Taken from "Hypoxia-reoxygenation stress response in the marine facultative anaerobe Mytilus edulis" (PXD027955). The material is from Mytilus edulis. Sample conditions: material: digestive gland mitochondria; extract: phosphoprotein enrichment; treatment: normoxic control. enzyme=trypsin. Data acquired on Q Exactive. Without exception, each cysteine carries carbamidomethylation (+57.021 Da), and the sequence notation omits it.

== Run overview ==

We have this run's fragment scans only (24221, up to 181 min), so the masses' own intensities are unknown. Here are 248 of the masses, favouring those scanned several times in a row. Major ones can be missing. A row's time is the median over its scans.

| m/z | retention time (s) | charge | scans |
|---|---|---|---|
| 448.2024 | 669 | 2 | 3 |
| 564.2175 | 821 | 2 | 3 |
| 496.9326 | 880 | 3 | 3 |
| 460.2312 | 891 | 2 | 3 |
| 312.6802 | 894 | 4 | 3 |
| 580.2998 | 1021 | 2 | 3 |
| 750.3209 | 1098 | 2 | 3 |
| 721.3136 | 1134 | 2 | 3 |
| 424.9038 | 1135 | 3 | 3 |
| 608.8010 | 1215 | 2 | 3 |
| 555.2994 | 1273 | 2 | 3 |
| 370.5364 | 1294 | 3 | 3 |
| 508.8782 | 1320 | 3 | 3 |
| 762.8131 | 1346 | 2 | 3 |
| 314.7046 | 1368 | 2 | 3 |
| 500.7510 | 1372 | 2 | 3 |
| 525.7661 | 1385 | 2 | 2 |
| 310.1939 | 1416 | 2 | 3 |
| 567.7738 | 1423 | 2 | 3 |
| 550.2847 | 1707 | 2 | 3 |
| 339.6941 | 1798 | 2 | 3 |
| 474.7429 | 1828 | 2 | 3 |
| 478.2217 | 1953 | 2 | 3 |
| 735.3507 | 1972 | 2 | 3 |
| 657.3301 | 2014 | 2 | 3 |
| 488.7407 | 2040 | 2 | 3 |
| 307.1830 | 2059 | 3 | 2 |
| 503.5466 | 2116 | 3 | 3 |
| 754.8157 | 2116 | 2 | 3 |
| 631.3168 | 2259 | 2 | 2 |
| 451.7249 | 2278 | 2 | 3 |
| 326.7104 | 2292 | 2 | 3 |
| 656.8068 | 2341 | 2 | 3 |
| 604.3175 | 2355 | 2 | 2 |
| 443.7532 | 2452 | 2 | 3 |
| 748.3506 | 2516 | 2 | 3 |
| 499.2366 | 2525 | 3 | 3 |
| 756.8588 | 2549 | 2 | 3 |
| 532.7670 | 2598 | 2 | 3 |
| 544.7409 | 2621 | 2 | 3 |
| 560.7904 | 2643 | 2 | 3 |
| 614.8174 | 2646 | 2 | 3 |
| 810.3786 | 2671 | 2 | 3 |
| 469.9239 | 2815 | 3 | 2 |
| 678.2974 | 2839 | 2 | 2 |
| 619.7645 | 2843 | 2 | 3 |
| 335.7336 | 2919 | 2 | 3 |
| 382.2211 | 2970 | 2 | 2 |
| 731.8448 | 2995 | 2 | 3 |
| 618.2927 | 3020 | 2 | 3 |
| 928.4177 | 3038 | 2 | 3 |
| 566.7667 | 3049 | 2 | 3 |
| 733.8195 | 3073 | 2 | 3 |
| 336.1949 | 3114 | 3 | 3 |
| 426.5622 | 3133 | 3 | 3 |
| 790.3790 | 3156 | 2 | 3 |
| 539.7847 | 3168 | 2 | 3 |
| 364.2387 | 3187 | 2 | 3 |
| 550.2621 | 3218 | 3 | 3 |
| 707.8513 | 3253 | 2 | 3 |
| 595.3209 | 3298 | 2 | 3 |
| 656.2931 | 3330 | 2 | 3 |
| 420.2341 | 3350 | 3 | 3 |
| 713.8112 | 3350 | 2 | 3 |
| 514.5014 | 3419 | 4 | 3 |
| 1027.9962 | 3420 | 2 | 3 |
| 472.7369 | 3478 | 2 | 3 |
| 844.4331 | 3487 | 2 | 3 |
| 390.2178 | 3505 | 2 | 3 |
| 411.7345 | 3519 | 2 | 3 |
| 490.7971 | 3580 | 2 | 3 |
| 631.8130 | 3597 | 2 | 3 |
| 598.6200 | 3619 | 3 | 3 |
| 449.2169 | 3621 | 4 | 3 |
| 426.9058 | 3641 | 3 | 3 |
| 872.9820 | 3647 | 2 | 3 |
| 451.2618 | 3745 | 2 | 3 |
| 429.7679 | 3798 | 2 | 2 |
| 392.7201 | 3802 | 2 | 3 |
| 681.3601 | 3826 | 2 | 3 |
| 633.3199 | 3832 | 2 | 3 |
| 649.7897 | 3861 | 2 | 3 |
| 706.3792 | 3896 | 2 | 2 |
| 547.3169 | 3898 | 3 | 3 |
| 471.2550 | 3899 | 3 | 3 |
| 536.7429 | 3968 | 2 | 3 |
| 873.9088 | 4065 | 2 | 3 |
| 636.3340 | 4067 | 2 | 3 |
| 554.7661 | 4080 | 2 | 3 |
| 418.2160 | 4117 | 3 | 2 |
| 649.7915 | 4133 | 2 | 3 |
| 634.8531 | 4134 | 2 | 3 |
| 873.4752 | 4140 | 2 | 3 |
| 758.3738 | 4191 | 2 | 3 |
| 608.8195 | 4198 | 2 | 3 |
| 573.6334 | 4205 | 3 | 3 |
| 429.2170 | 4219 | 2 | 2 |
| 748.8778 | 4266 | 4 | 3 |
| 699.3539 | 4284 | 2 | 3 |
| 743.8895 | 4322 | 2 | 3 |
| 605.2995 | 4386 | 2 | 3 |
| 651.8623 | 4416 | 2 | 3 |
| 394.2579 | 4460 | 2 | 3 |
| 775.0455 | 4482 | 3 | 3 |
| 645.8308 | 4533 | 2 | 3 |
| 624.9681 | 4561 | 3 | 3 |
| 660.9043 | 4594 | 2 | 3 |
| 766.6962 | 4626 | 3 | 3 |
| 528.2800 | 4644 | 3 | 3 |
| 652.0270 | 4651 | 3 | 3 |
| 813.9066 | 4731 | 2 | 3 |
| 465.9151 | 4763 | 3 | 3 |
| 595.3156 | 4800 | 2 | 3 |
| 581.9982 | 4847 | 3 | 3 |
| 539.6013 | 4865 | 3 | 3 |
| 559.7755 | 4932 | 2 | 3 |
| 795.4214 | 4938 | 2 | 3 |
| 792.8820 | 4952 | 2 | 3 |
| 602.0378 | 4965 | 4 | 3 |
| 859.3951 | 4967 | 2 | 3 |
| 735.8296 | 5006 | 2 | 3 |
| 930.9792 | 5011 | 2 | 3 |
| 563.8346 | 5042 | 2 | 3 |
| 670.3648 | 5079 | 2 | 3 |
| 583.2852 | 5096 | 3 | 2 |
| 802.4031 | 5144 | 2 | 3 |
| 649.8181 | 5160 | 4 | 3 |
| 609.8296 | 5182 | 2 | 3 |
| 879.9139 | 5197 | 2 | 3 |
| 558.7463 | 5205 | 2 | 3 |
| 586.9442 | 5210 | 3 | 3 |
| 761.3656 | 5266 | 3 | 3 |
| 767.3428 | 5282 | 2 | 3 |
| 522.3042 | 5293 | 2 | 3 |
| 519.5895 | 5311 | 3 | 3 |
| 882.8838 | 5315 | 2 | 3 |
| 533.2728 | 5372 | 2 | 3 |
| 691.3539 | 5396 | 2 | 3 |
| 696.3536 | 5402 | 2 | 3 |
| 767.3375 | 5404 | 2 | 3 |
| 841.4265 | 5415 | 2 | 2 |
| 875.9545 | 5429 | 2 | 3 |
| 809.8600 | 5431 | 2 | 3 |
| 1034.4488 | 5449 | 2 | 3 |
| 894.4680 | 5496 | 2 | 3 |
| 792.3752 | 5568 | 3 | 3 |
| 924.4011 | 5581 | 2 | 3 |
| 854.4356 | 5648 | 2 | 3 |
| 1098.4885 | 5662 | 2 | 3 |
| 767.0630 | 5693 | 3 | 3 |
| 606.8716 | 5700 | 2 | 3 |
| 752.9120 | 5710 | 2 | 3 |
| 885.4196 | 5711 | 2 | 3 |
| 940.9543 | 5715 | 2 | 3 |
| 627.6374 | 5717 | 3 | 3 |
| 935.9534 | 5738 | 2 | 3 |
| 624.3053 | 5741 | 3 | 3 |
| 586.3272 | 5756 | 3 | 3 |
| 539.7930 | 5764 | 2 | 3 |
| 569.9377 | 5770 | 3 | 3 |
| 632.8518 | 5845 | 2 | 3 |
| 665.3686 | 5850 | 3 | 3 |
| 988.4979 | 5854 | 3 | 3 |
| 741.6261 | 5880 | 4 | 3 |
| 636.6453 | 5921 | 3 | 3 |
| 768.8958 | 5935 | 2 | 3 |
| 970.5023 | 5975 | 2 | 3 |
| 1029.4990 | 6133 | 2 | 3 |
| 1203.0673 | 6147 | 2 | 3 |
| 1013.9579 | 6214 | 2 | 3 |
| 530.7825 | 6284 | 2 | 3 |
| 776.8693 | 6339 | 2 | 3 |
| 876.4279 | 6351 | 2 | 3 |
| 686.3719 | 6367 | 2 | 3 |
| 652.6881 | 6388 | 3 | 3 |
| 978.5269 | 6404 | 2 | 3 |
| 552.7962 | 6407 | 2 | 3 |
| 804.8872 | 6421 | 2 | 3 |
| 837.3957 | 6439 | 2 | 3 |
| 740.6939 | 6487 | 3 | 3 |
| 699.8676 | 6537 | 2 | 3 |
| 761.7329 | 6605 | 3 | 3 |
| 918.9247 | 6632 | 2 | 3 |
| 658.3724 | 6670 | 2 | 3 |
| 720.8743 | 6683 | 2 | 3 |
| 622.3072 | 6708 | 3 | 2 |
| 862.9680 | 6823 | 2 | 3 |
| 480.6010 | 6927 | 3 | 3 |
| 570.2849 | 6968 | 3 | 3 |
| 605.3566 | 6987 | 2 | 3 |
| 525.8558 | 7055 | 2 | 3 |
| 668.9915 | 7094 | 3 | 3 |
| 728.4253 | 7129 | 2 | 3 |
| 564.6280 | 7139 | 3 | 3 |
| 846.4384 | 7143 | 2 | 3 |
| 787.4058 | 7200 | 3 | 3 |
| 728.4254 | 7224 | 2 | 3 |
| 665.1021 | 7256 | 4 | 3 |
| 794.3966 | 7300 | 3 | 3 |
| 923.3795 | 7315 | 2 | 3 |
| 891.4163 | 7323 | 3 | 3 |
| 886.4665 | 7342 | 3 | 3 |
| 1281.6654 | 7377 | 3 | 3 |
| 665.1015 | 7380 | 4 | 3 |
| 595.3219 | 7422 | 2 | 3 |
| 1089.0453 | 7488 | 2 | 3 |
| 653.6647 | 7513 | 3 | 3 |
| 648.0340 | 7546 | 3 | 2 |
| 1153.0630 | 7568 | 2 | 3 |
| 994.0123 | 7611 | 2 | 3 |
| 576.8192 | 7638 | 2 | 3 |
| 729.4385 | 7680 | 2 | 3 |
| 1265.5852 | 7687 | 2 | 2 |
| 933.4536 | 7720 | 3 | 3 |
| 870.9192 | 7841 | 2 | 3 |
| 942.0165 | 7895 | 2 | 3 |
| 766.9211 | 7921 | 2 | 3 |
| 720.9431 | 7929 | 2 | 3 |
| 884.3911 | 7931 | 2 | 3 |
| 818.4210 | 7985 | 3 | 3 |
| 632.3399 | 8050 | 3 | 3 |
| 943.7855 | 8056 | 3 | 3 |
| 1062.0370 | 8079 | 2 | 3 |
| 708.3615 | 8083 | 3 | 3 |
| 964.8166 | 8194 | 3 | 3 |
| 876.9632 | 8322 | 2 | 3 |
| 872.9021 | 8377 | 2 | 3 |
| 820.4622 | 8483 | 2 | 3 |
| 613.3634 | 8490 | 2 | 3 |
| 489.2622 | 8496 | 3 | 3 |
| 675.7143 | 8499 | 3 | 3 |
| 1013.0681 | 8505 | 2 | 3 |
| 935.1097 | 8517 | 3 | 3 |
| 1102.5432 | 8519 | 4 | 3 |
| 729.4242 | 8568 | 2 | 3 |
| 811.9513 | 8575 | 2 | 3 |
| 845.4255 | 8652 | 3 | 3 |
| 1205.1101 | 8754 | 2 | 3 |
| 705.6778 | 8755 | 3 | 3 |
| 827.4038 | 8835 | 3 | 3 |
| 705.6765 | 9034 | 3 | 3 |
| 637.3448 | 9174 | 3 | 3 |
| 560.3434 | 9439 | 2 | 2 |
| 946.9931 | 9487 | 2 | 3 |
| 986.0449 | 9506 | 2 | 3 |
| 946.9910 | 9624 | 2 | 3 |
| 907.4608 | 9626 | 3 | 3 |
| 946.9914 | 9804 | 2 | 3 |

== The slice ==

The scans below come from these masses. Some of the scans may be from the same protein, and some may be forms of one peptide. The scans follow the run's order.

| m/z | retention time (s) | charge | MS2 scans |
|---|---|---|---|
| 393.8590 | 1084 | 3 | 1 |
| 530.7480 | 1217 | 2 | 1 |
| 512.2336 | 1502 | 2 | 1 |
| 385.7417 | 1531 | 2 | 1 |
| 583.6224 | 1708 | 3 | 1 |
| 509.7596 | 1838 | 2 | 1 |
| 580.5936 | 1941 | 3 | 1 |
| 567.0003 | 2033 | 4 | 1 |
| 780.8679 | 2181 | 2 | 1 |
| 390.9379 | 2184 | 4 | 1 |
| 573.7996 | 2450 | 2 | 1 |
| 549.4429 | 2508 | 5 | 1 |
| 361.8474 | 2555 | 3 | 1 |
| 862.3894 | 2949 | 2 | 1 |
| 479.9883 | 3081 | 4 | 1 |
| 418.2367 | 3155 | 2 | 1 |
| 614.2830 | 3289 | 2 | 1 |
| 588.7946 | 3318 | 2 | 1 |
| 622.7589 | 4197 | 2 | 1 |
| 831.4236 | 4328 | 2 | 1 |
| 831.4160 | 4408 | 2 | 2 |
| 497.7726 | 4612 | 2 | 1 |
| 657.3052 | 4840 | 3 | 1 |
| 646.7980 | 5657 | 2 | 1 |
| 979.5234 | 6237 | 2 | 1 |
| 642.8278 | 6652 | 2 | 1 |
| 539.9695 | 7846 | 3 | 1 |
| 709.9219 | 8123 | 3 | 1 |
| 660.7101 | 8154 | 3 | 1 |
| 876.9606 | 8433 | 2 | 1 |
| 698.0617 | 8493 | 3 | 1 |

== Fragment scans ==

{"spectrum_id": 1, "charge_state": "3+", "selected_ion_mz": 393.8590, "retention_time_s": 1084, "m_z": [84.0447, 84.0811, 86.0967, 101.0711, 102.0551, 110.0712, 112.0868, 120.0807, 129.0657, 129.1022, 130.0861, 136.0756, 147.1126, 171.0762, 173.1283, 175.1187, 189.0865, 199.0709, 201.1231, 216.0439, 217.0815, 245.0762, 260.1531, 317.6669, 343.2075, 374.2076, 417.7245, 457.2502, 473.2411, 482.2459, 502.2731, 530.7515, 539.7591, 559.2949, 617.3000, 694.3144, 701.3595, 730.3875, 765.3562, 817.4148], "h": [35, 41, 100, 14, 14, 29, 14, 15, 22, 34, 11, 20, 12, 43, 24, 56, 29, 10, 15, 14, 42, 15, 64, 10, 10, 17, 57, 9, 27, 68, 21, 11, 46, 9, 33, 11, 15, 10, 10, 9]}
Fragment ions:
mz,ion
175.1187,y1 +R
260.1531,y4(2+) +STR
317.6669,y5(2+) +D
374.2076,y6(2+) +L
417.7245,y7(2+) +S
482.2459,y8(2+) +E
539.7591,y9(2+) +D
217.0815,b2 +TD
502.2731,y4-17
617.3000,y5-17
730.3875,y6-17
817.4148,y7-17
473.2411,y8-18(2+)
530.7515,y9-18(2+)
199.0709,b2-18
189.0865,a2
173.1283,internal SL-28
201.1231,internal SL
245.0762,internal DE
84.0447,immonium E-18
86.0967,immonium L/I
102.0551,immonium E
112.0868,immonium R-17
Suggested sequence: TDESLDSTRR - almost certain, 99%

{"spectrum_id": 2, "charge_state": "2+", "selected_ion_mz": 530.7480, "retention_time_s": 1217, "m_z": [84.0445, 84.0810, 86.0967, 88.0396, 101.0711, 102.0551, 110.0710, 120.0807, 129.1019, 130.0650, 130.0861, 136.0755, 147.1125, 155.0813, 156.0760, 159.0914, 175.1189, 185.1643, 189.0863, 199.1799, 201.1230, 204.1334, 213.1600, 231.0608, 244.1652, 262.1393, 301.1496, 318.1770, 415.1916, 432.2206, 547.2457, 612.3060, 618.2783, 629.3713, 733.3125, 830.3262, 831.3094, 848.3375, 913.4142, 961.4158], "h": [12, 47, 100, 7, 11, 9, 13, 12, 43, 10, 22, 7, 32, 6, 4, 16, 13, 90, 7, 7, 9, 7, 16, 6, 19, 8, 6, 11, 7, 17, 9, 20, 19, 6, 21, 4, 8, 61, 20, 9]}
Fragment ions: no ion series assigned
Suggested sequence: unknown

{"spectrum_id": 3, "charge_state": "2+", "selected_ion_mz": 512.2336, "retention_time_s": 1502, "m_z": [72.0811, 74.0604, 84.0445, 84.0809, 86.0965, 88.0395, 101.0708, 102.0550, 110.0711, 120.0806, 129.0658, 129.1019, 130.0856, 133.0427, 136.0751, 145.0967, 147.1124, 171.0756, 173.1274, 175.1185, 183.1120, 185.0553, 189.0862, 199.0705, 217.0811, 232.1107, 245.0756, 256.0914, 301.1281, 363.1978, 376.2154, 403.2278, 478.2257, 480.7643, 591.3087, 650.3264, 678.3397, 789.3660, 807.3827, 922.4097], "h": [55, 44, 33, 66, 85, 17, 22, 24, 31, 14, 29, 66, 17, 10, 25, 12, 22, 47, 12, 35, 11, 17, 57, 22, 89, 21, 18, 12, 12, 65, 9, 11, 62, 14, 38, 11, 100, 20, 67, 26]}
Fragment ions:
mz,ion
175.1185,y1 +R
363.1978,y3 +ST
478.2257,y4 +D
591.3087,y5 +L
678.3397,y6 +S
807.3827,y7 +E
922.4097,y8 +D
217.0811,b2 +TD
789.3660,y7-18
199.0705,b2-18
74.0604,a1
189.0862,a2
245.0756,internal DE
84.0445,immonium E-18
86.0965,immonium L/I
88.0395,immonium D
102.0550,immonium E
Suggested sequence: TDESLDSTR - almost certain, 99%

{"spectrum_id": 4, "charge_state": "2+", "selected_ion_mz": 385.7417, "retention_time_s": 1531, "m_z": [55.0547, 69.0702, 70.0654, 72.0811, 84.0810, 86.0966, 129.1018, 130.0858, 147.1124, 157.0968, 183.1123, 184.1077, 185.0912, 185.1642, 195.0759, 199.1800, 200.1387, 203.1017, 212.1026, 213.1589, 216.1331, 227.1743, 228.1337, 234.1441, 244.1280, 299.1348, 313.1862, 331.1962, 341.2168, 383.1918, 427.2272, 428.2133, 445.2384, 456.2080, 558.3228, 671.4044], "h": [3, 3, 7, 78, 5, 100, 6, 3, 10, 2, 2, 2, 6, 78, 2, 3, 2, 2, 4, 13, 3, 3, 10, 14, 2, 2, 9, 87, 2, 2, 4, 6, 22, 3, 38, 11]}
Fragment ions:
mz,ion
147.1124,y1 +K
234.1441,y2 +S
331.1962,y3 +P
445.2384,y4 +N
558.3228,y5 +I
671.4044,y6 +I
213.1589,b2 +VI
129.1018,y1-18
130.0858,y1-17
216.1331,y2-18
313.1862,y3-18
427.2272,y4-18
428.2133,y4-17
185.1642,a2
157.0968,internal PS-28
184.1077,internal NP-28
185.0912,internal PS
199.1800,internal II-28
200.1387,internal IN-28
212.1026,internal NP
227.1743,internal II
228.1337,internal IN
299.1348,internal NPS
341.2168,internal IIN
70.0654,immonium P
72.0811,immonium V
84.0810,immonium K-17
86.0966,immonium L/I
Suggested sequence: VIINPSK - almost certain, 99%

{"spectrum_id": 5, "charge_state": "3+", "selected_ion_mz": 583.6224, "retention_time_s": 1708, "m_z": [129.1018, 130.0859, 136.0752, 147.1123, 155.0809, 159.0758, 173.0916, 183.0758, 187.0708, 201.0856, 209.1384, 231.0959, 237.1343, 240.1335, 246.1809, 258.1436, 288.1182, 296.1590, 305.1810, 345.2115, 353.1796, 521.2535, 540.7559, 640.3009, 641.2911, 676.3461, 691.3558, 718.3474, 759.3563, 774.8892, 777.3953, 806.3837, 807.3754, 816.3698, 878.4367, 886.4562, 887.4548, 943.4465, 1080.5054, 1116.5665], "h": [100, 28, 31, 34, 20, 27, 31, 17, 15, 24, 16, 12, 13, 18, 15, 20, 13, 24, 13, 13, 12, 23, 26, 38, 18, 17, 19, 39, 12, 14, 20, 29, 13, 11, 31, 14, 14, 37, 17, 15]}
Fragment ions:
mz,ion
147.1123,y1 +K
521.2535,y5
691.3558,y7 +AV
806.3837,y8 +D
943.4465,y9 +H
1080.5054,y10 +H
540.7559,y10(2+)
640.3009,y12(2+) +AQ
718.3474,y14(2+) +GV
774.8892,y15(2+) +L
201.0856,b2 +EA
129.1018,y1-18
130.0859,y1-17
258.1436,y2-18
183.0758,b2-18
296.1590,b3-18
353.1796,b4-18
173.0916,a2
187.0708,internal DA
231.0959,internal TE
Suggested sequence: EALGVAQHHDAVSGTEK - almost certain, 99%
Apparently also in the isolation window: TGETTEELSAK/2 at m/z 583.28, with b2 159.0758, b3 288.1182, y3 305.1810, y6 676.3461, y7 777.3953

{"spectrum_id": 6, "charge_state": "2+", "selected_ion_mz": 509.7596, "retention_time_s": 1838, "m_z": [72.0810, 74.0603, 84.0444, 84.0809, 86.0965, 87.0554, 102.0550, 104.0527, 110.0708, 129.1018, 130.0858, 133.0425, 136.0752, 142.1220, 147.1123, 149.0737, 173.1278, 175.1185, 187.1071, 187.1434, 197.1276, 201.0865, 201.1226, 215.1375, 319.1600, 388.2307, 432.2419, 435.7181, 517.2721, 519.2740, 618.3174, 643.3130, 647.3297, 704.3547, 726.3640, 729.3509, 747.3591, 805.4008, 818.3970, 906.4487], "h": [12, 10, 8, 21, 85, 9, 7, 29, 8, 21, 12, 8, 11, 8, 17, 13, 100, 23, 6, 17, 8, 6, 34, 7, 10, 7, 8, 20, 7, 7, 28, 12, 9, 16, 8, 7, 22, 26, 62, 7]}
Fragment ions:
mz,ion
175.1185,y1 +R
388.2307,y3 +NV
517.2721,y4 +E
618.3174,y5 +T
747.3591,y6 +E
818.3970,y7 +A
201.1226,b2 +SL
729.3509,y6-18
173.1278,a2
201.0865,internal AE
72.0810,immonium V
74.0603,immonium T
84.0444,immonium E-18
86.0965,immonium L/I
87.0554,immonium N
102.0550,immonium E
Suggested sequence: SLAETENVR - almost certain, 99%

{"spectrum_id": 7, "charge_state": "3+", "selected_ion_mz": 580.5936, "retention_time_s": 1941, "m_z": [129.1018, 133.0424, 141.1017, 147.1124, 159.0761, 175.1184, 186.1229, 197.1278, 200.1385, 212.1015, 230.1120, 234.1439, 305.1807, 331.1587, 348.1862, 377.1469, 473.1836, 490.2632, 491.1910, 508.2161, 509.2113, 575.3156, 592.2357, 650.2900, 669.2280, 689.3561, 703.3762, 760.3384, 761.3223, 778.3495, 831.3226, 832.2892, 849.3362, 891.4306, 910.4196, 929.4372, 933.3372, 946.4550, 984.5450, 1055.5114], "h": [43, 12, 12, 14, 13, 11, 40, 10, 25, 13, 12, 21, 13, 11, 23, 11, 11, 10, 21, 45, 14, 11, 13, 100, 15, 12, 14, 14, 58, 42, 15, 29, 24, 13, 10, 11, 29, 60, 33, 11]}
Fragment ions:
mz,ion
147.1124,y1 +K
234.1439,y2 +S
348.1862,y3 +N
508.2161,y4 +C
650.2900,y6 +AA
778.3495,y7 +Q
891.4306,y8 +L
159.0761,b2 +AS
230.1120,b3 +A
377.1469,b4 +M[+15.9949]
491.1910,b5 +N
592.2357,b6 +T
849.3362,b8 +QE
129.1018,y1-18
331.1587,y3-17
760.3384,y7-18
761.3223,y7-17
212.1015,b3-18
473.1836,b5-18
831.3226,b8-18
133.0424,immonium C(cam)
Suggested sequence: ASAM[+15.9949]NTQELQAACNSK - almost certain, 99%

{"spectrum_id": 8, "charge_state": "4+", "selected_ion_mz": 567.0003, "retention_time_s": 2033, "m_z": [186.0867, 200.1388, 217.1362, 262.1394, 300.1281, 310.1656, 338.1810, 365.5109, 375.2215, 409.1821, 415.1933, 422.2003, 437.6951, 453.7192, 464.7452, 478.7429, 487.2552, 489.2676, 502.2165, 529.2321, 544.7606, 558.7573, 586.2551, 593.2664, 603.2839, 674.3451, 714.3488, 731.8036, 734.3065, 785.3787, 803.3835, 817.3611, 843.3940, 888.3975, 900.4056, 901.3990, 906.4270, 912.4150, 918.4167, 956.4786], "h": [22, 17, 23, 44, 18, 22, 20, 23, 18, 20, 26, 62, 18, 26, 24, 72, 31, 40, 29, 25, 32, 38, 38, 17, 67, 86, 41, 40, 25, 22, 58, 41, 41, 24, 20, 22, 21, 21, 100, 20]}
Fragment ions:
mz,ion
262.1394,y2 +DK
375.2215,y3 +L
489.2676,y4 +N
674.3451,y6 +GQ
803.3835,y7 +E
918.4167,y8 +D
415.1933,b3 +REE
529.2321,b4 +N
586.2551,b5 +G
714.3488,b6 +K
843.3940,b7 +E
422.2003,b7(2+)
956.4786,b8 +I
478.7429,b8(2+)
558.7573,b9(2+) +C
731.8036,b12(2+) +CAD
785.3787,y7-18
900.4056,y8-18
186.0867,internal GQ
300.1281,internal GQN
Suggested sequence: REENGKEICCADEGQNLDK - almost certain, 99%

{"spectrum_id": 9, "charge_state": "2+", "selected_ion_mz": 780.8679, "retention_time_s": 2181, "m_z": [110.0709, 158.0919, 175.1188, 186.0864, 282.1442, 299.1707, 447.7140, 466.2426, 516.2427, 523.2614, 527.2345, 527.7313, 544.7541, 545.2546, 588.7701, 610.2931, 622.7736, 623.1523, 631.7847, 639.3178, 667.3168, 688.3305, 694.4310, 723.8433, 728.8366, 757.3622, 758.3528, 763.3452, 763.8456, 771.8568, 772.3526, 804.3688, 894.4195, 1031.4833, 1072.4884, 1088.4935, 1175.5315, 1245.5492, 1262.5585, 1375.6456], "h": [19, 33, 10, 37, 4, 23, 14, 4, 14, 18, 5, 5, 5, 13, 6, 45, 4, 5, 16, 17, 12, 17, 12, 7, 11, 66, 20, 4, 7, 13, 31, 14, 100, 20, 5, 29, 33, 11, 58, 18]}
Fragment ions:
mz,ion
175.1188,y1 +R
466.2426,y4 +SFG
523.2614,y5 +G
610.2931,y6 +S
757.3622,y7 +F
894.4195,y8 +H
447.7140,y8(2+)
1031.4833,y9 +H
516.2427,y9(2+)
1088.4935,y10 +G
544.7541,y10(2+)
1175.5315,y11 +S
1262.5585,y12 +S
631.7847,y12(2+)
1375.6456,y13 +L
688.3305,y13(2+)
723.8433,y14(2+) +A
186.0864,b2 +NA
299.1707,b3 +L
667.3168,b7
804.3688,b8 +H
622.7736,y12-18(2+)
282.1442,b3-17
158.0919,a2
639.3178,a7
771.8568,precursor-18(2+)
772.3526,precursor-17(2+)
110.0709,immonium H
Suggested sequence: NALSSGHHFSGSFGR - almost certain, 99%

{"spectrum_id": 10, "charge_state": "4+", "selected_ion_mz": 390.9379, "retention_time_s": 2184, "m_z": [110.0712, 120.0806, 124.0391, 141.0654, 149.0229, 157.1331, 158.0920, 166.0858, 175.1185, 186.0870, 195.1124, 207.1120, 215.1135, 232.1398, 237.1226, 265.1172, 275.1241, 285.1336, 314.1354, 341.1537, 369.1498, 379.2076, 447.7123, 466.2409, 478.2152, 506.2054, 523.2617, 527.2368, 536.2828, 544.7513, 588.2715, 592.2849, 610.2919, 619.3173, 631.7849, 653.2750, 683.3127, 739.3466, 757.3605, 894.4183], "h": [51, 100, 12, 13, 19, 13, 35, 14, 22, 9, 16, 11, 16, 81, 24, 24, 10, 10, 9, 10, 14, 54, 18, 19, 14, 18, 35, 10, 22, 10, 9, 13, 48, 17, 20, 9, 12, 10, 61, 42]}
The same neutral mass as scan 9, at another charge and at about the same time. Shared peaks include that scan's y4, y5, y6, y7, y8, y8(2+), y10(2+) and y12(2+).
Fragment ions:
mz,ion
175.1185,y1 +R
232.1398,y2 +G
379.2076,y3 +F
466.2409,y4 +S
523.2617,y5 +G
610.2919,y6 +S
757.3605,y7 +F
894.4183,y8 +H
447.7123,y8(2+)
544.7513,y10(2+) +GH
588.2715,y11(2+) +S
631.7849,y12(2+) +S
186.0870,b2 +NA
215.1135,y2-17
592.2849,y6-18
739.3466,y7-18
158.0920,a2
275.1241,internal HH
285.1336,internal HF
369.1498,internal SSGH
110.0712,immonium H
120.0806,immonium F
Suggested sequence: NALSSGHHFSGSFGR - almost certain, 99%

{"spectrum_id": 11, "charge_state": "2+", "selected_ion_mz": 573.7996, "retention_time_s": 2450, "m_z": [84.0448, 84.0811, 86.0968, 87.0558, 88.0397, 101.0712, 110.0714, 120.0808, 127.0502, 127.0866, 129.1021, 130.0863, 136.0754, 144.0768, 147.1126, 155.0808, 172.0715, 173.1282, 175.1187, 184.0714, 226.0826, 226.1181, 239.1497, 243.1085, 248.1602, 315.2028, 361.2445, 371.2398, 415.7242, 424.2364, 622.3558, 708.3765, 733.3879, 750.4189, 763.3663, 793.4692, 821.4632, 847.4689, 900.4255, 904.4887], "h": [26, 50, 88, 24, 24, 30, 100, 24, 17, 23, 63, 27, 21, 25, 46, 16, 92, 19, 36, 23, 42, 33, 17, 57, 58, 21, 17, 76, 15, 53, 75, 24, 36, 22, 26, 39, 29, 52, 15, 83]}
Fragment ions:
mz,ion
147.1126,y1 +K
248.1602,y2 +T
361.2445,y3 +I
622.3558,y6 +GGF
750.4189,y7 +Q
847.4689,y8 +P
424.2364,y8(2+)
904.4887,y9 +G
172.0715,b2 +NG
243.1085,b3 +A
129.1021,y1-18
130.0863,y1-17
733.3879,y7-17
415.7242,y8-17(2+)
226.0826,b3-17
87.0558,a1
144.0768,a2
127.0866,internal GP-28
155.0808,internal GP
226.1181,internal PQ
84.0448,immonium Q-17
84.0811,immonium K-17
86.0968,immonium L/I
101.0712,immonium Q
120.0808,immonium F
Suggested sequence: NGAGPQGGFITK - almost certain, 99%

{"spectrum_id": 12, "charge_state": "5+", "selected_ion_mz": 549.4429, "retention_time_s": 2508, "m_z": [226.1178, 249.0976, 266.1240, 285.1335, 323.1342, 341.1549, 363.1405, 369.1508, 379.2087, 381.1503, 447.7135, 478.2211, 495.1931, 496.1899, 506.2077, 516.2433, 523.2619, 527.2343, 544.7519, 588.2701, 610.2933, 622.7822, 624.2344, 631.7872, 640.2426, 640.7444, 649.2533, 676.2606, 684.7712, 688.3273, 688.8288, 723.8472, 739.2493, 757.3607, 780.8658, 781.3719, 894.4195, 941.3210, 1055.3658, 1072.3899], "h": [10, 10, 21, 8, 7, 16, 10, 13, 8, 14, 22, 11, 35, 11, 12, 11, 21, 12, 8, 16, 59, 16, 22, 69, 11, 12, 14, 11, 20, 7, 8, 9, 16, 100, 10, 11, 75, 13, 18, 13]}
Against scan 10, this peptide measures about 1182.46 Da heavier. The peaks in common include that scan's y5, y6, y7, y8, y8(2+), y10(2+), y11(2+) and y12(2+).
Fragment ions:
mz,ion
379.2087,y3 +FGR
523.2619,y5 +GS
610.2933,y6 +S
757.3607,y7 +F
894.4195,y8 +H
447.7135,y8(2+)
516.2433,y9(2+) +H
544.7519,y10(2+) +G
588.2701,y11(2+) +S
631.7872,y12(2+) +S
688.3273,y13(2+) +L
723.8472,y14(2+) +A
780.8658,y15(2+) +N
266.1240,b2 +HQ
381.1503,b3 +D
495.1931,b4 +N
624.2344,b5 +E
941.3210,b8 +DSD
1055.3658,b9 +N
649.2533,b11(2+) +KN
684.7712,b12(2+) +A
622.7822,y12-18(2+)
249.0976,b2-17
363.1405,b3-18
640.2426,b11-18(2+)
640.7444,b11-17(2+)
676.2606,b12-17(2+)
285.1335,internal HF
369.1508,internal SSGH
688.8288,y13(2+) iso1
781.3719,y15(2+) iso1
Suggested sequence: HQDNEDSDNKNALSSGHHFSGSFGR - almost certain, 99%

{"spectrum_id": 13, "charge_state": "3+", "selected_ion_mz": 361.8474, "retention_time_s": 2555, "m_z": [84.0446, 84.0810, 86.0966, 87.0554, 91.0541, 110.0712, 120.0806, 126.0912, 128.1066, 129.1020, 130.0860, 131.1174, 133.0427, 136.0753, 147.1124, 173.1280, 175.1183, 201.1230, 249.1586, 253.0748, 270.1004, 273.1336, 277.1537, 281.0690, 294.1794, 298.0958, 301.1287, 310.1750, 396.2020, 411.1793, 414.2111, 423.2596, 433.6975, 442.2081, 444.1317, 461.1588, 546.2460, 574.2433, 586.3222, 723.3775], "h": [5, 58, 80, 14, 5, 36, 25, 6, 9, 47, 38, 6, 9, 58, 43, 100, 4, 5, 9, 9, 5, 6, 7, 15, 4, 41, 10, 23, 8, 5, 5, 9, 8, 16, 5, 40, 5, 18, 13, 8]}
Fragment ions:
mz,ion
147.1124,y1 +K
310.1750,y2 +Y
423.2596,y3 +L
586.3222,y4 +Y
723.3775,y5 +H
442.2081,y6(2+) +C
201.1230,b2 +SL
129.1020,y1-18
130.0860,y1-17
433.6975,y6-17(2+)
173.1280,a2
249.1586,internal YL-28
270.1004,internal CH-28
273.1336,internal HY-28
277.1537,internal YL
298.0958,internal CH
301.1287,internal HY
411.1793,internal LCH
414.2111,internal HYL
461.1588,internal CHY
574.2433,internal LCHY
84.0810,immonium K-17
86.0966,immonium L/I
110.0712,immonium H
133.0427,immonium C(cam)
136.0753,immonium Y
Suggested sequence: SLCHYLYK - almost certain, 99%

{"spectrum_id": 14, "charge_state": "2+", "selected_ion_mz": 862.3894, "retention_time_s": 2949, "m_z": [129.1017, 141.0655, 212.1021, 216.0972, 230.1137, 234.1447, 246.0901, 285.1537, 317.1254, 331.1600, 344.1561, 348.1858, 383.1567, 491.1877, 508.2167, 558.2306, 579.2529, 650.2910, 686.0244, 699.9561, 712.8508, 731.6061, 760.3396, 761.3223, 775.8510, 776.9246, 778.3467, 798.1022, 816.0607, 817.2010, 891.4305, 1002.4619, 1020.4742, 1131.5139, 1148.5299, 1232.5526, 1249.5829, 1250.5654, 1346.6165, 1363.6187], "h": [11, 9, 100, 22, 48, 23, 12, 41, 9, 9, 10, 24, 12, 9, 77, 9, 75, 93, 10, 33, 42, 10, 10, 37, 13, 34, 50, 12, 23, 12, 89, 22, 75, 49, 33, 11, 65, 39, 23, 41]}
Compared with scan 7, the neutral mass is about 15.99 Da lighter. Shared peaks include that scan's b3, y2, y3, y4, y6, y7 and y8.
Fragment ions:
mz,ion
234.1447,y2 +SK
348.1858,y3 +N
508.2167,y4 +C
579.2529,y5 +A
650.2910,y6 +A
778.3467,y7 +Q
891.4305,y8 +L
1020.4742,y9 +E
1148.5299,y10 +Q
1249.5829,y11 +T
1363.6187,y12 +N
230.1137,b3 +ASA
129.1017,y1-18
331.1600,y3-17
491.1877,y4-17
760.3396,y7-18
761.3223,y7-17
1002.4619,y9-18
1131.5139,y10-17
1232.5526,y11-17
141.0655,b2-18
212.1021,b3-18
558.2306,b6-18
216.0972,internal NT
246.0901,internal MN
317.1254,internal AMN
344.1561,internal NTQ
Suggested sequence: ASAMNTQELQAACNSK - almost certain, 99%

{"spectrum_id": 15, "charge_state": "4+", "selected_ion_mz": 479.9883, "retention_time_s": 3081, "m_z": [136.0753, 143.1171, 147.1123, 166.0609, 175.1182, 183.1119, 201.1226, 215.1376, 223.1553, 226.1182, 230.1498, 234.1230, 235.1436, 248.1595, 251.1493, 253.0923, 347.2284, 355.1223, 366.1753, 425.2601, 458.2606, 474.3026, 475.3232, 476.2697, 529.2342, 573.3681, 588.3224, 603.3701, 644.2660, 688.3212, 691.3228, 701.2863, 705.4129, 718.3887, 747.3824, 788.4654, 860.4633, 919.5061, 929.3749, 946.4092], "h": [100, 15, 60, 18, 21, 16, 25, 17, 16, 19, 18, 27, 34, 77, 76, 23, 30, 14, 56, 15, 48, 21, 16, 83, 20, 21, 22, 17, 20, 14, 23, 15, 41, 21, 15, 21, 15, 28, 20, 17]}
Fragment ions:
mz,ion
147.1123,y1 +K
248.1595,y2 +T
347.2284,y3 +V
476.2697,y4 +E
747.3824,y7 +DGV
860.4633,y8 +L
251.1493,b2 +LH
366.1753,b3 +D
529.2342,b4 +Y
644.2660,b5 +D
701.2863,b6 +G
929.3749,b8 +NN
230.1498,y2-18
458.2606,y4-18
223.1553,a2
183.1119,internal VT-18
201.1226,internal VT
253.0923,internal HD
136.0753,immonium Y
Suggested sequence: LHDYDGNNKLDGVEVTK - almost certain, 99%

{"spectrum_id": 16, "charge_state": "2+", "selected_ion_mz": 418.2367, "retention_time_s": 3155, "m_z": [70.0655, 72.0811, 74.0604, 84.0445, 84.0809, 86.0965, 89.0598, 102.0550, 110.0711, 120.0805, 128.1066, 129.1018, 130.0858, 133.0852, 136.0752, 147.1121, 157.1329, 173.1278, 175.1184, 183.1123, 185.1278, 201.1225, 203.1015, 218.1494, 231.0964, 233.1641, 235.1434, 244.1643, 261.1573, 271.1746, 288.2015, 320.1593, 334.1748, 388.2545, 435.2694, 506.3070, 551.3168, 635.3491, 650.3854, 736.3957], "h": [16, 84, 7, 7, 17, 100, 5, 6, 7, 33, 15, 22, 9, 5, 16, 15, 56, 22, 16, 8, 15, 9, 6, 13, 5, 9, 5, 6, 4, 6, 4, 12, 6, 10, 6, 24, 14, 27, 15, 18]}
Fragment ions:
mz,ion
175.1184,y1 +R
288.2015,y2 +L
435.2694,y3 +F
506.3070,y4 +A
635.3491,y5 +E
736.3957,y6 +T
201.1225,b2 +VT
271.1746,y2-17
183.1123,b2-18
173.1278,a2
203.1015,internal TE-28
231.0964,internal TE
233.1641,internal FL-28
261.1573,internal FL
72.0811,immonium V
74.0604,immonium T
84.0445,immonium E-18
86.0965,immonium L/I
102.0550,immonium E
120.0805,immonium F
Suggested sequence: VTEAFLR - almost certain, 99%

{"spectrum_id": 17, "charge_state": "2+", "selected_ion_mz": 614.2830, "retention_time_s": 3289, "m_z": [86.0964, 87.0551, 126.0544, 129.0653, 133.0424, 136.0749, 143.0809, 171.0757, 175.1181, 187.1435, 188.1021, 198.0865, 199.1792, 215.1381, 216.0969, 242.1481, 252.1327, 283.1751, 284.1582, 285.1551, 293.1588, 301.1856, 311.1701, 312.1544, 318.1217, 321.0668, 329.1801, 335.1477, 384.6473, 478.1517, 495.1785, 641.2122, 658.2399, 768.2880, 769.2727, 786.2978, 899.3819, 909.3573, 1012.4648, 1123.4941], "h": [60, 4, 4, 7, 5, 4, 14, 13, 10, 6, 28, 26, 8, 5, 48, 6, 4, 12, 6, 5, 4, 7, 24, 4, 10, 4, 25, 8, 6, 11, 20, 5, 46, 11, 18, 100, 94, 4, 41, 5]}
Fragment ions:
mz,ion
175.1181,y1 +R
335.1477,y2 +C
495.1785,y3 +C
658.2399,y4 +Y
786.2978,y5 +Q
899.3819,y6 +I
1012.4648,y7 +L
216.0969,b2 +NT
329.1801,b3 +L
318.1217,y2-17
478.1517,y3-17
641.2122,y4-17
769.2727,y5-17
198.0865,b2-18
311.1701,b3-18
312.1544,b3-17
87.0551,a1
188.1021,a2
301.1856,a3
187.1435,internal TL-28
215.1381,internal TL
242.1481,internal IQ
321.0668,internal CC
86.0964,immonium L/I
133.0424,immonium C(cam)
136.0749,immonium Y
Suggested sequence: NTLIQYCCR - almost certain, 99%

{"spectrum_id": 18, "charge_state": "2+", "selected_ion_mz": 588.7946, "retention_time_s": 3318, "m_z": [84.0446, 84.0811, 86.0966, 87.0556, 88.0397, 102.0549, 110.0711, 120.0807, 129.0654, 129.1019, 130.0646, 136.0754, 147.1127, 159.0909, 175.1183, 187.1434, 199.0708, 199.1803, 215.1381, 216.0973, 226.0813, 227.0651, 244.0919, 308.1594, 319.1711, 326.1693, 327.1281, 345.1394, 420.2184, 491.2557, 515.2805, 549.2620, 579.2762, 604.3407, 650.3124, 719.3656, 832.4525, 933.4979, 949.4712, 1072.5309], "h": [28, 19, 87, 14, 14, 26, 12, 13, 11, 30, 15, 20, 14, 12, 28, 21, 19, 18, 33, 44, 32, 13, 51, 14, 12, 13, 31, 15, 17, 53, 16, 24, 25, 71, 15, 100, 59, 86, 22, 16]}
Fragment ions: no ion series assigned
Suggested sequence: none found

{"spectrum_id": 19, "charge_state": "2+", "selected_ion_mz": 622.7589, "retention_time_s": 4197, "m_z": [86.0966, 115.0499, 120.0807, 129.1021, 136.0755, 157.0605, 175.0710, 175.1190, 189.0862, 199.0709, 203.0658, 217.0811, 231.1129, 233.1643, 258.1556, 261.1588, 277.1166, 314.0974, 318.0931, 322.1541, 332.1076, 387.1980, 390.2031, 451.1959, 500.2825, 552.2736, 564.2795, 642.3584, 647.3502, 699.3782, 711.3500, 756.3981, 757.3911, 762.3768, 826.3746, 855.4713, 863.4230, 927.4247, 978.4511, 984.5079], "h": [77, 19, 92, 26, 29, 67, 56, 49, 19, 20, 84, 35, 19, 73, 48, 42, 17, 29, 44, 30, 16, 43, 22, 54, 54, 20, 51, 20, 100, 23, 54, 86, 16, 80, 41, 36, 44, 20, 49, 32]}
Fragment ions:
mz,ion
175.1190,y1 +R
322.1541,y2 +M[+15.9949]
451.1959,y3 +E
564.2795,y4 +I
711.3500,y5 +F
826.3746,y6 +D
927.4247,y7 +T
203.0658,b2 +SD
318.0931,b3 +D
258.1556,y2-64
387.1980,y3-64
500.2825,y4-64
647.3502,y5-64
762.3768,y6-64
863.4230,y7-64
978.4511,y8-64
175.0710,a2
314.0974,internal DDT-18
332.1076,internal DDT
390.2031,internal FIE
86.0966,immonium L/I
120.0807,immonium F
Suggested sequence: SDDTDFIEM[+15.9949]R - almost certain, 99%

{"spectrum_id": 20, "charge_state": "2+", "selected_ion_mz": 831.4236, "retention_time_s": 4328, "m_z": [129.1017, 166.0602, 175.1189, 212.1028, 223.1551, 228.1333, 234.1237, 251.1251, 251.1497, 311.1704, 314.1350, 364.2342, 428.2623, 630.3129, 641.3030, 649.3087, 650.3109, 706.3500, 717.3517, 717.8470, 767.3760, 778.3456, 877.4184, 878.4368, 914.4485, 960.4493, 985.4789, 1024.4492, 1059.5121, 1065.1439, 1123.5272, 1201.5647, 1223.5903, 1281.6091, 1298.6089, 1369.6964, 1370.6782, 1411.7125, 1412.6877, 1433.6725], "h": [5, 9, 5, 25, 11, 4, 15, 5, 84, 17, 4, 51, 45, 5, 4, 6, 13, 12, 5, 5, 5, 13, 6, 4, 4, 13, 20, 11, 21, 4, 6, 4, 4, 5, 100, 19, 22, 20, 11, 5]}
Fragment ions:
mz,ion
175.1189,y1 +R
428.2623,y4 +GPV
630.3129,y6 +SD
767.3760,y7 +H
914.4485,y8 +F
985.4789,y9 +A
1201.5647,y11 +TD
1298.6089,y12 +P
1411.7125,y13 +L
706.3500,y13(2+)
251.1497,b2 +LH
364.2342,b3 +L
641.3030,y12-17(2+)
223.1551,a2
314.1350,internal PTD
Suggested sequence: LHLPTDAFHSDGPVR - almost certain, 99%
Apparently also in the isolation window: VQPNVVM[+15.9949]VELCNSR/2 at m/z 830.91, with b2 228.1333, y5 649.3087, y6 778.3456, y7 877.4184, y8 1024.4492, y9 1123.5272

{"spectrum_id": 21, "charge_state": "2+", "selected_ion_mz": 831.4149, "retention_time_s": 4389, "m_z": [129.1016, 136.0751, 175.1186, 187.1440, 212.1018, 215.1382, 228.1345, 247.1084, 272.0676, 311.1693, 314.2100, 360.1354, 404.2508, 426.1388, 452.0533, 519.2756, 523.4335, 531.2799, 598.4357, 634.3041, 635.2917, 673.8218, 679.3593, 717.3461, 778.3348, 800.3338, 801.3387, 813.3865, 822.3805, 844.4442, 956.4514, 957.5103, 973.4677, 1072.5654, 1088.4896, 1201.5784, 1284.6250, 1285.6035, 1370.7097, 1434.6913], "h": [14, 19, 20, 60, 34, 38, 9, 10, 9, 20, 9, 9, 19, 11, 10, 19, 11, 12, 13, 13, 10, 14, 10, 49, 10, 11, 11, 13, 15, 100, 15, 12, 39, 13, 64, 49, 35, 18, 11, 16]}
Fragment ions:
mz,ion
175.1186,y1 +R
531.2799,y4 +QLD
717.3461,y6 +GE
973.4677,y8 +QQ
1088.4896,y9 +D
1201.5784,y10 +L
215.1382,b2 +TI
314.2100,b3 +V
956.4514,y8-17
187.1440,a2
247.1084,internal VM[+15.9949]
Suggested sequence: TIVM[+15.9949]LDQQGEQLDR - almost certain, 99%

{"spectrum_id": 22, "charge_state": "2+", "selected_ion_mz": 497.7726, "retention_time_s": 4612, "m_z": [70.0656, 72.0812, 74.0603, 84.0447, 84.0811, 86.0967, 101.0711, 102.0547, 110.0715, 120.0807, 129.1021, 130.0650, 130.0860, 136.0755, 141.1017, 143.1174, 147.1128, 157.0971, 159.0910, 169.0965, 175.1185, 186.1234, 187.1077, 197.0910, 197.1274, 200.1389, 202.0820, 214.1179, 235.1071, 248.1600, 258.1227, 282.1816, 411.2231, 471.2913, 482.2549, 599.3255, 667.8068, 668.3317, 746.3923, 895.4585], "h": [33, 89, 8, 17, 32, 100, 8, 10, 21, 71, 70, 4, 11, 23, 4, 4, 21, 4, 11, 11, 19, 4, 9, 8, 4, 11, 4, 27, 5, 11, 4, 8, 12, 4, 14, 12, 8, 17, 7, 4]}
Fragment ions:
mz,ion
147.1128,y1 +K
248.1600,y2 +T
411.2231,y3 +Y
482.2549,y4 +A
668.3317,y5 +W
895.4585,y7 +NI
214.1179,b2 +VN
129.1021,y1-18
130.0860,y1-17
197.0910,b2-17
186.1234,a2
235.1071,internal AY
258.1227,internal WA
72.0812,immonium V
74.0603,immonium T
84.0811,immonium K-17
86.0967,immonium L/I
136.0755,immonium Y
159.0910,immonium W
Suggested sequence: VNIWAYTK - almost certain, 99%

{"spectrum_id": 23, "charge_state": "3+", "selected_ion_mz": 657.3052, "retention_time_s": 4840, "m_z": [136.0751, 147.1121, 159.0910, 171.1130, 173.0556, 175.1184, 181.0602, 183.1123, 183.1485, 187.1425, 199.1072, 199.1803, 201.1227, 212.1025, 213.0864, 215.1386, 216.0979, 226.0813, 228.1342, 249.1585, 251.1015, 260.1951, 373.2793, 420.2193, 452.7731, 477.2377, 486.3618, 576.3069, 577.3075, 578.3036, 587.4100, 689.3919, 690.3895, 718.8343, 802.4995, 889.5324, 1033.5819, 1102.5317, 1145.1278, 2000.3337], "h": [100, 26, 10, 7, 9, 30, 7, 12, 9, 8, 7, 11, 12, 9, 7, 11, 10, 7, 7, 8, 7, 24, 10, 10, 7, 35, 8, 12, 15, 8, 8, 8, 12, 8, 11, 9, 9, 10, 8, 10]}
Fragment ions:
mz,ion
147.1121,y1 +K
260.1951,y2 +L
373.2793,y3 +L
187.1425,y3(2+)
486.3618,y4 +I
587.4100,y5 +T
802.4995,y7 +SQ
889.5324,y8 +S
1033.5819,y10 +GS
173.0556,b2 +GD
215.1386,internal TI
216.0979,internal SQ
136.0751,immonium Y
Suggested sequence: GDQNEDDYGSSSQTILLK - almost certain, 99%

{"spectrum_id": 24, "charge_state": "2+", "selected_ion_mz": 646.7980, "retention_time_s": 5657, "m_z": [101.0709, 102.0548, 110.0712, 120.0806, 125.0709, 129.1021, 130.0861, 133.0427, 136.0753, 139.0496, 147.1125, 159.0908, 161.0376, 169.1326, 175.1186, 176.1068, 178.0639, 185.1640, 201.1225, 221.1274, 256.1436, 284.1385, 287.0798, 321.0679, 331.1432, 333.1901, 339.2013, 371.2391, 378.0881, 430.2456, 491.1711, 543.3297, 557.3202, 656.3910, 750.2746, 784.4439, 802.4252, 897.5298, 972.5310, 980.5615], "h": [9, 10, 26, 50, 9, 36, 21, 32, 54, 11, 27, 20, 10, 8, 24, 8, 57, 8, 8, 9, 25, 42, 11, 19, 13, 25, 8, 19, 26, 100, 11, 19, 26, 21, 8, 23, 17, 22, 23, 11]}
Fragment ions:
mz,ion
147.1125,y1 +K
333.1901,y2 +W
430.2456,y3 +P
543.3297,y4 +L
802.4252,y6 +CV
972.5310,y8 +GL
321.0679,b2 +CC
378.0881,b3 +G
491.1711,b4 +L
750.2746,b6 +CV
129.1021,y1-18
130.0861,y1-17
133.0427,a1
331.1432,internal CGL
159.0908,immonium W
Suggested sequence: CCGLCVLPWK - almost certain, 99%

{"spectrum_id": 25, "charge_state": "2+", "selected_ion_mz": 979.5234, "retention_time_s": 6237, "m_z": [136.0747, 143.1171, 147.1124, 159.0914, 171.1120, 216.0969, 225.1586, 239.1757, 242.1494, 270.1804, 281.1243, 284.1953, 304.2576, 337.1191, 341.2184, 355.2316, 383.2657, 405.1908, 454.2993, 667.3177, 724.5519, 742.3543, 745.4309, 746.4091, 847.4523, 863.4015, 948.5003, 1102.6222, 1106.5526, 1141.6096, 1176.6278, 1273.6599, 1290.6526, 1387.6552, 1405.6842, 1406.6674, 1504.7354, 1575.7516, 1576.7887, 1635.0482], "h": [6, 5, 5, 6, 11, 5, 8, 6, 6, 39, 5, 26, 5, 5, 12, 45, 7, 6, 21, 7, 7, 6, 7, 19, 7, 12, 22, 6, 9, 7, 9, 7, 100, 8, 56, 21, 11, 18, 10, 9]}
Fragment ions:
mz,ion
147.1124,y1 +K
746.4091,y8
847.4523,y9 +T
948.5003,y10 +T
1106.5526,y12 +SA
1290.6526,y14 +PS
1405.6842,y15 +D
1504.7354,y16 +V
171.1120,b2 +VA
270.1804,b3 +V
383.2657,b4 +L
454.2993,b5 +A
1387.6552,y15-18
143.1171,a2
216.0969,internal TGG
284.1953,internal AVL
355.2316,internal AVLA
Suggested sequence: VAVLAVDPSSATTGGSLLGDK - almost certain, 99%

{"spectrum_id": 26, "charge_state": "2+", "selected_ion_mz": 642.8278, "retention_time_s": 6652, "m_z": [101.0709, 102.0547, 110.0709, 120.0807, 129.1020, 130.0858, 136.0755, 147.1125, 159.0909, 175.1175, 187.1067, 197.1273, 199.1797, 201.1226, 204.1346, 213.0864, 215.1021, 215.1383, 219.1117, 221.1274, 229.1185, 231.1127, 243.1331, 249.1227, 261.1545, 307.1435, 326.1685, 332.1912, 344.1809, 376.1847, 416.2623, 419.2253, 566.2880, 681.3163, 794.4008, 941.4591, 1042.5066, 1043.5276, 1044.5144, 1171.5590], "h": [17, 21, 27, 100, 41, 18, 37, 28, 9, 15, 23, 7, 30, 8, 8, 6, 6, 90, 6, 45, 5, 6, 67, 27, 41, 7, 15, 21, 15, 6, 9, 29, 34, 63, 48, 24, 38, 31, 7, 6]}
Fragment ions:
mz,ion
147.1125,y1 +K
204.1346,y2 +G
261.1545,y3 +G
332.1912,y4 +A
419.2253,y5 +S
566.2880,y6 +F
681.3163,y7 +D
794.4008,y8 +L
941.4591,y9 +F
1042.5066,y10 +T
1171.5590,y11 +E
243.1331,b2 +LE
344.1809,b3 +T
129.1020,y1-18
130.0858,y1-17
187.1067,y2-17
326.1685,b3-18
215.1383,a2
201.1226,internal LD-28
221.1274,internal TF-28
229.1185,internal LD
231.1127,internal TF-18
249.1227,internal TF
376.1847,internal FLD
102.0547,immonium E
120.0807,immonium F
Suggested sequence: LETFLDFSAGGK - almost certain, 99%

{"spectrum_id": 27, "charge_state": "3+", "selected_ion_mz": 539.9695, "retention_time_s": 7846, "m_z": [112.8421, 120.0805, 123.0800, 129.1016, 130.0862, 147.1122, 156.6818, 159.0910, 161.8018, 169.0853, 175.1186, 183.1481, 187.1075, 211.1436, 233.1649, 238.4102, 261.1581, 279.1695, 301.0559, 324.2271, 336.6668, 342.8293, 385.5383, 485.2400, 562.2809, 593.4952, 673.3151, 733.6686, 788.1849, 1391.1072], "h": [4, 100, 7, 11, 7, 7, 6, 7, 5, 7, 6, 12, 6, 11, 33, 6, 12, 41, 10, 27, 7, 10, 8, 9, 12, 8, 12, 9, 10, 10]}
Fragment ions: no ion series assigned
Suggested sequence: no reliable match

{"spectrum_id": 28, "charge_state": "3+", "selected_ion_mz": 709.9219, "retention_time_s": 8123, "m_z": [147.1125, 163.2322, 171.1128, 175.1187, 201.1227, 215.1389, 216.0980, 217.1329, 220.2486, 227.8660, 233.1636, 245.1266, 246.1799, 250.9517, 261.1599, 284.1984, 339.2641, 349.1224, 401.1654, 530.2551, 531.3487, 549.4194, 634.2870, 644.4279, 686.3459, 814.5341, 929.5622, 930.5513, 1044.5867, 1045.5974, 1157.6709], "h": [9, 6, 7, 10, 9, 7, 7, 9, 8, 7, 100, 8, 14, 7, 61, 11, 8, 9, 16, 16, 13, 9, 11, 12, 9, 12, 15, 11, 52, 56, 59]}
Fragment ions: no ion series assigned
Suggested sequence: none found

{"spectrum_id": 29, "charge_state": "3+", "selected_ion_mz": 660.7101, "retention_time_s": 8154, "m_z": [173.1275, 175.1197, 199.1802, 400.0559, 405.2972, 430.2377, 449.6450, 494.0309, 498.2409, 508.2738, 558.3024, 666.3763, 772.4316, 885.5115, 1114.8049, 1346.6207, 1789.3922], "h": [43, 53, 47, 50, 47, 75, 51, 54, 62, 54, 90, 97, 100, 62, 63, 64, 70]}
Fragment ions:
mz,ion
175.1197,y1 +R
430.2377,y4 +APS
558.3024,y5 +Q
772.4316,y7 +LT
885.5115,y8 +L
666.3763,b7
Suggested sequence: LPGVIDAIQTSLLTQAPSR - highly likely, 90%

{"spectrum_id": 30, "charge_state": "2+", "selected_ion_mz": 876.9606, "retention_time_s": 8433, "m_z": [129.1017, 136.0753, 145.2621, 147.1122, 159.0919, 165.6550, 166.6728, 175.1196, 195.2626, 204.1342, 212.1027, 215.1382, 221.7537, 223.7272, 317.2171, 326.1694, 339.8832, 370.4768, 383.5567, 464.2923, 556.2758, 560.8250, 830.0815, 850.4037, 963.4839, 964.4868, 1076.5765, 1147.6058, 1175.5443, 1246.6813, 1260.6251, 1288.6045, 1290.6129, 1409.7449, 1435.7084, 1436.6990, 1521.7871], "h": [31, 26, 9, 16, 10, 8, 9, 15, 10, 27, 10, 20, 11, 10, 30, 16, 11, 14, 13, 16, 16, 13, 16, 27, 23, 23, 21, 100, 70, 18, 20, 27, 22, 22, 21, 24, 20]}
Fragment ions:
mz,ion
175.1196,y1 +R
850.4037,y7
963.4839,y8 +I
1076.5765,y9 +I
1246.6813,y11 +VA
1409.7449,y12 +Y
326.1694,b3-18
215.1382,a2
136.0753,immonium Y
964.4868,y8 iso1
Suggested sequence: ELTYVAIIDENGIFR - almost certain, 99%

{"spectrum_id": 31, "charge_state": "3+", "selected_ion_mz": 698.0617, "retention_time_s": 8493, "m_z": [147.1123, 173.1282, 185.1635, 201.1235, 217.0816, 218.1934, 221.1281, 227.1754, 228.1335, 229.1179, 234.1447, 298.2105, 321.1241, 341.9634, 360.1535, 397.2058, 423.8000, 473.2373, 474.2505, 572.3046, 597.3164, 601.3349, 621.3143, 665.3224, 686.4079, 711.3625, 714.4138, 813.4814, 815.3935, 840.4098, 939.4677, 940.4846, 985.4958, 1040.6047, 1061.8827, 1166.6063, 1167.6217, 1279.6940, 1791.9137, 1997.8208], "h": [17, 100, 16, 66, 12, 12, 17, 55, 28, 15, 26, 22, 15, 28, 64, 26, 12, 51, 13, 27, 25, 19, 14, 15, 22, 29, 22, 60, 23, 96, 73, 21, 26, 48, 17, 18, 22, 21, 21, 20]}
Fragment ions:
mz,ion
147.1123,y1 +K
234.1447,y2 +S
397.2058,y3 +Y
597.3164,y5 +SL
711.3625,y6 +N
840.4098,y7 +E
939.4677,y8 +V
1166.6063,y11 +GGL
1279.6940,y12 +L
601.3349,b5
714.4138,b6 +I
813.4814,b7 +V
1040.6047,b10 +LGG
228.1335,internal LGG
360.1535,internal PDF
473.2373,internal IPDF
572.3046,internal PDFIV
Suggested sequence: KIPDFIVLGGLVENSLYSK - almost certain, 99%

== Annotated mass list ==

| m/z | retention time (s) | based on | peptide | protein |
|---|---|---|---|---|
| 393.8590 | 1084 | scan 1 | TDESLDSTRR | Synaptosomal-associated protein (A0A8S3VAL0) |
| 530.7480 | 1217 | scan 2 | unassigned | - |
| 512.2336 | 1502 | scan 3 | TDESLDSTR | Synaptosomal-associated protein (A0A8S3VAL0) |
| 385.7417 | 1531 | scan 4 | VIINPSK | TNFSF10 (A0A8S3PV99) |
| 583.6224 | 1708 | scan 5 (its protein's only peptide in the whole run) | EALGVAQHHDAVSGTEK | Alpha-mannosidase (A0A8S3SUM0) (rests on one peptide) |
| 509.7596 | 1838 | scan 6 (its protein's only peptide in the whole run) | SLAETENVR | GrpE protein homolog (A0A8S3QQQ0) (rests on one peptide) |
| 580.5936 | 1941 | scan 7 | ASAM[+15.9949]NTQELQAACNSK | a variant or close relative of TNFSF10 (A0A8S3PV99) |
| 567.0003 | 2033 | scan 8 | REENGKEICCADEGQNLDK | TNFSF10 (A0A8S3PV99) |
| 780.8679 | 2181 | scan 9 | NALSSGHHFSGSFGR | Apextrin C-terminal domain-containing protein (A0A8S3VEZ4) |
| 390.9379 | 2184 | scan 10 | NALSSGHHFSGSFGR | Apextrin C-terminal domain-containing protein (A0A8S3VEZ4) |
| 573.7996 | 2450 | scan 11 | NGAGPQGGFITK | Synaptosomal-associated protein (A0A8S3VAL0) |
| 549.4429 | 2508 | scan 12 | HQDNEDSDNKNALSSGHHFSGSFGR | Apextrin C-terminal domain-containing protein (A0A8S3VEZ4) |
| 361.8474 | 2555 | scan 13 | SLCHYLYK | TNFSF10 (A0A8S3PV99) |
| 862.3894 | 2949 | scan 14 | ASAMNTQELQAACNSK | a variant or close relative of TNFSF10 (A0A8S3PV99) |
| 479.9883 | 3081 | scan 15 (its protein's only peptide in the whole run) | LHDYDGNNKLDGVEVTK | MCFD2 (A0A8S3UVV8) (rests on one peptide) |
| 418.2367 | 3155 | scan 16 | VTEAFLR | 15-hydroxyprostaglandin dehydrogenase [NAD(+)] (A0A8S3UDK5) |
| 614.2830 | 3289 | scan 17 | NTLIQYCCR | Apextrin C-terminal domain-containing protein (A0A8S3VEZ4) |
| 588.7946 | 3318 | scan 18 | unassigned | - |
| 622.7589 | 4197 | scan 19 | SDDTDFIEM[+15.9949]R | Uncharacterized protein (A0A8S3UF80) |
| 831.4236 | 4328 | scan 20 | LHLPTDAFHSDGPVR | Uncharacterized protein (A0A8S3UF80) |
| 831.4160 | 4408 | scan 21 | TIVM[+15.9949]LDQQGEQLDR | Synaptosomal-associated protein (A0A8S3VAL0) |
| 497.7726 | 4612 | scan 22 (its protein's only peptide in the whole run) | VNIWAYTK | PTPRQ (A0A8S3QAC5) (rests on one peptide) |
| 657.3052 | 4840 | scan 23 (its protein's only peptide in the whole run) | GDQNEDDYGSSSQTILLK | C1QL (A0A8S3RJ79) (rests on one peptide) |
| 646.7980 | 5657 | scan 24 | CCGLCVLPWK | Synaptosomal-associated protein (A0A8S3VAL0) |
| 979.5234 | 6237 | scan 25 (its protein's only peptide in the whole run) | VAVLAVDPSSATTGGSLLGDK | ArgK (A0A8S3UVS9) (rests on one peptide) |
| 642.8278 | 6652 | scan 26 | LETFLDFSAGGK | Uncharacterized protein (A0A8S3UF80) |
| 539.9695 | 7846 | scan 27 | unassigned | - |
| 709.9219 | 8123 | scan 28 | unassigned | - |
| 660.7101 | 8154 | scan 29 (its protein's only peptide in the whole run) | LPGVIDAIQTSLLTQAPSR | FYVE-type domain-containing protein (A0A8S3SIB8) (rests on one peptide) |
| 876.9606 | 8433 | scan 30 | ELTYVAIIDENGIFR | Uncharacterized protein (A0A8S3UF80) |
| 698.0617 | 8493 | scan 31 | KIPDFIVLGGLVENSLYSK | Large ribosomal subunit protein uL10m (A0A8S3U6I3) |

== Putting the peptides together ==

- Scans 1, 3, 11, 21 and 24: 5 peptides of Synaptosomal-associated protein (MEDL_64888, A0A8S3VAL0). These scans cover residues 25-34, 49-62, 70-79 and 115-126 of its 196 residues.
- Scans 4, 7, 8, 13 and 14: 4 peptides of TNFSF10 (MEDL_3071, A0A8S3PV99) or of its close relatives.
- Scans 9, 10, 12 and 17: 3 peptides of Apextrin C-terminal domain-containing protein (MEDL_66263, A0A8S3VEZ4). These scans cover residues 44-68 and 142-150 of its 223 residues.
- Scans 19, 20, 26 and 30: 4 peptides of Uncharacterized protein (MEDL_53270, A0A8S3UF80). These scans cover residues 127-136, 231-242 and 391-420 of its 458 residues.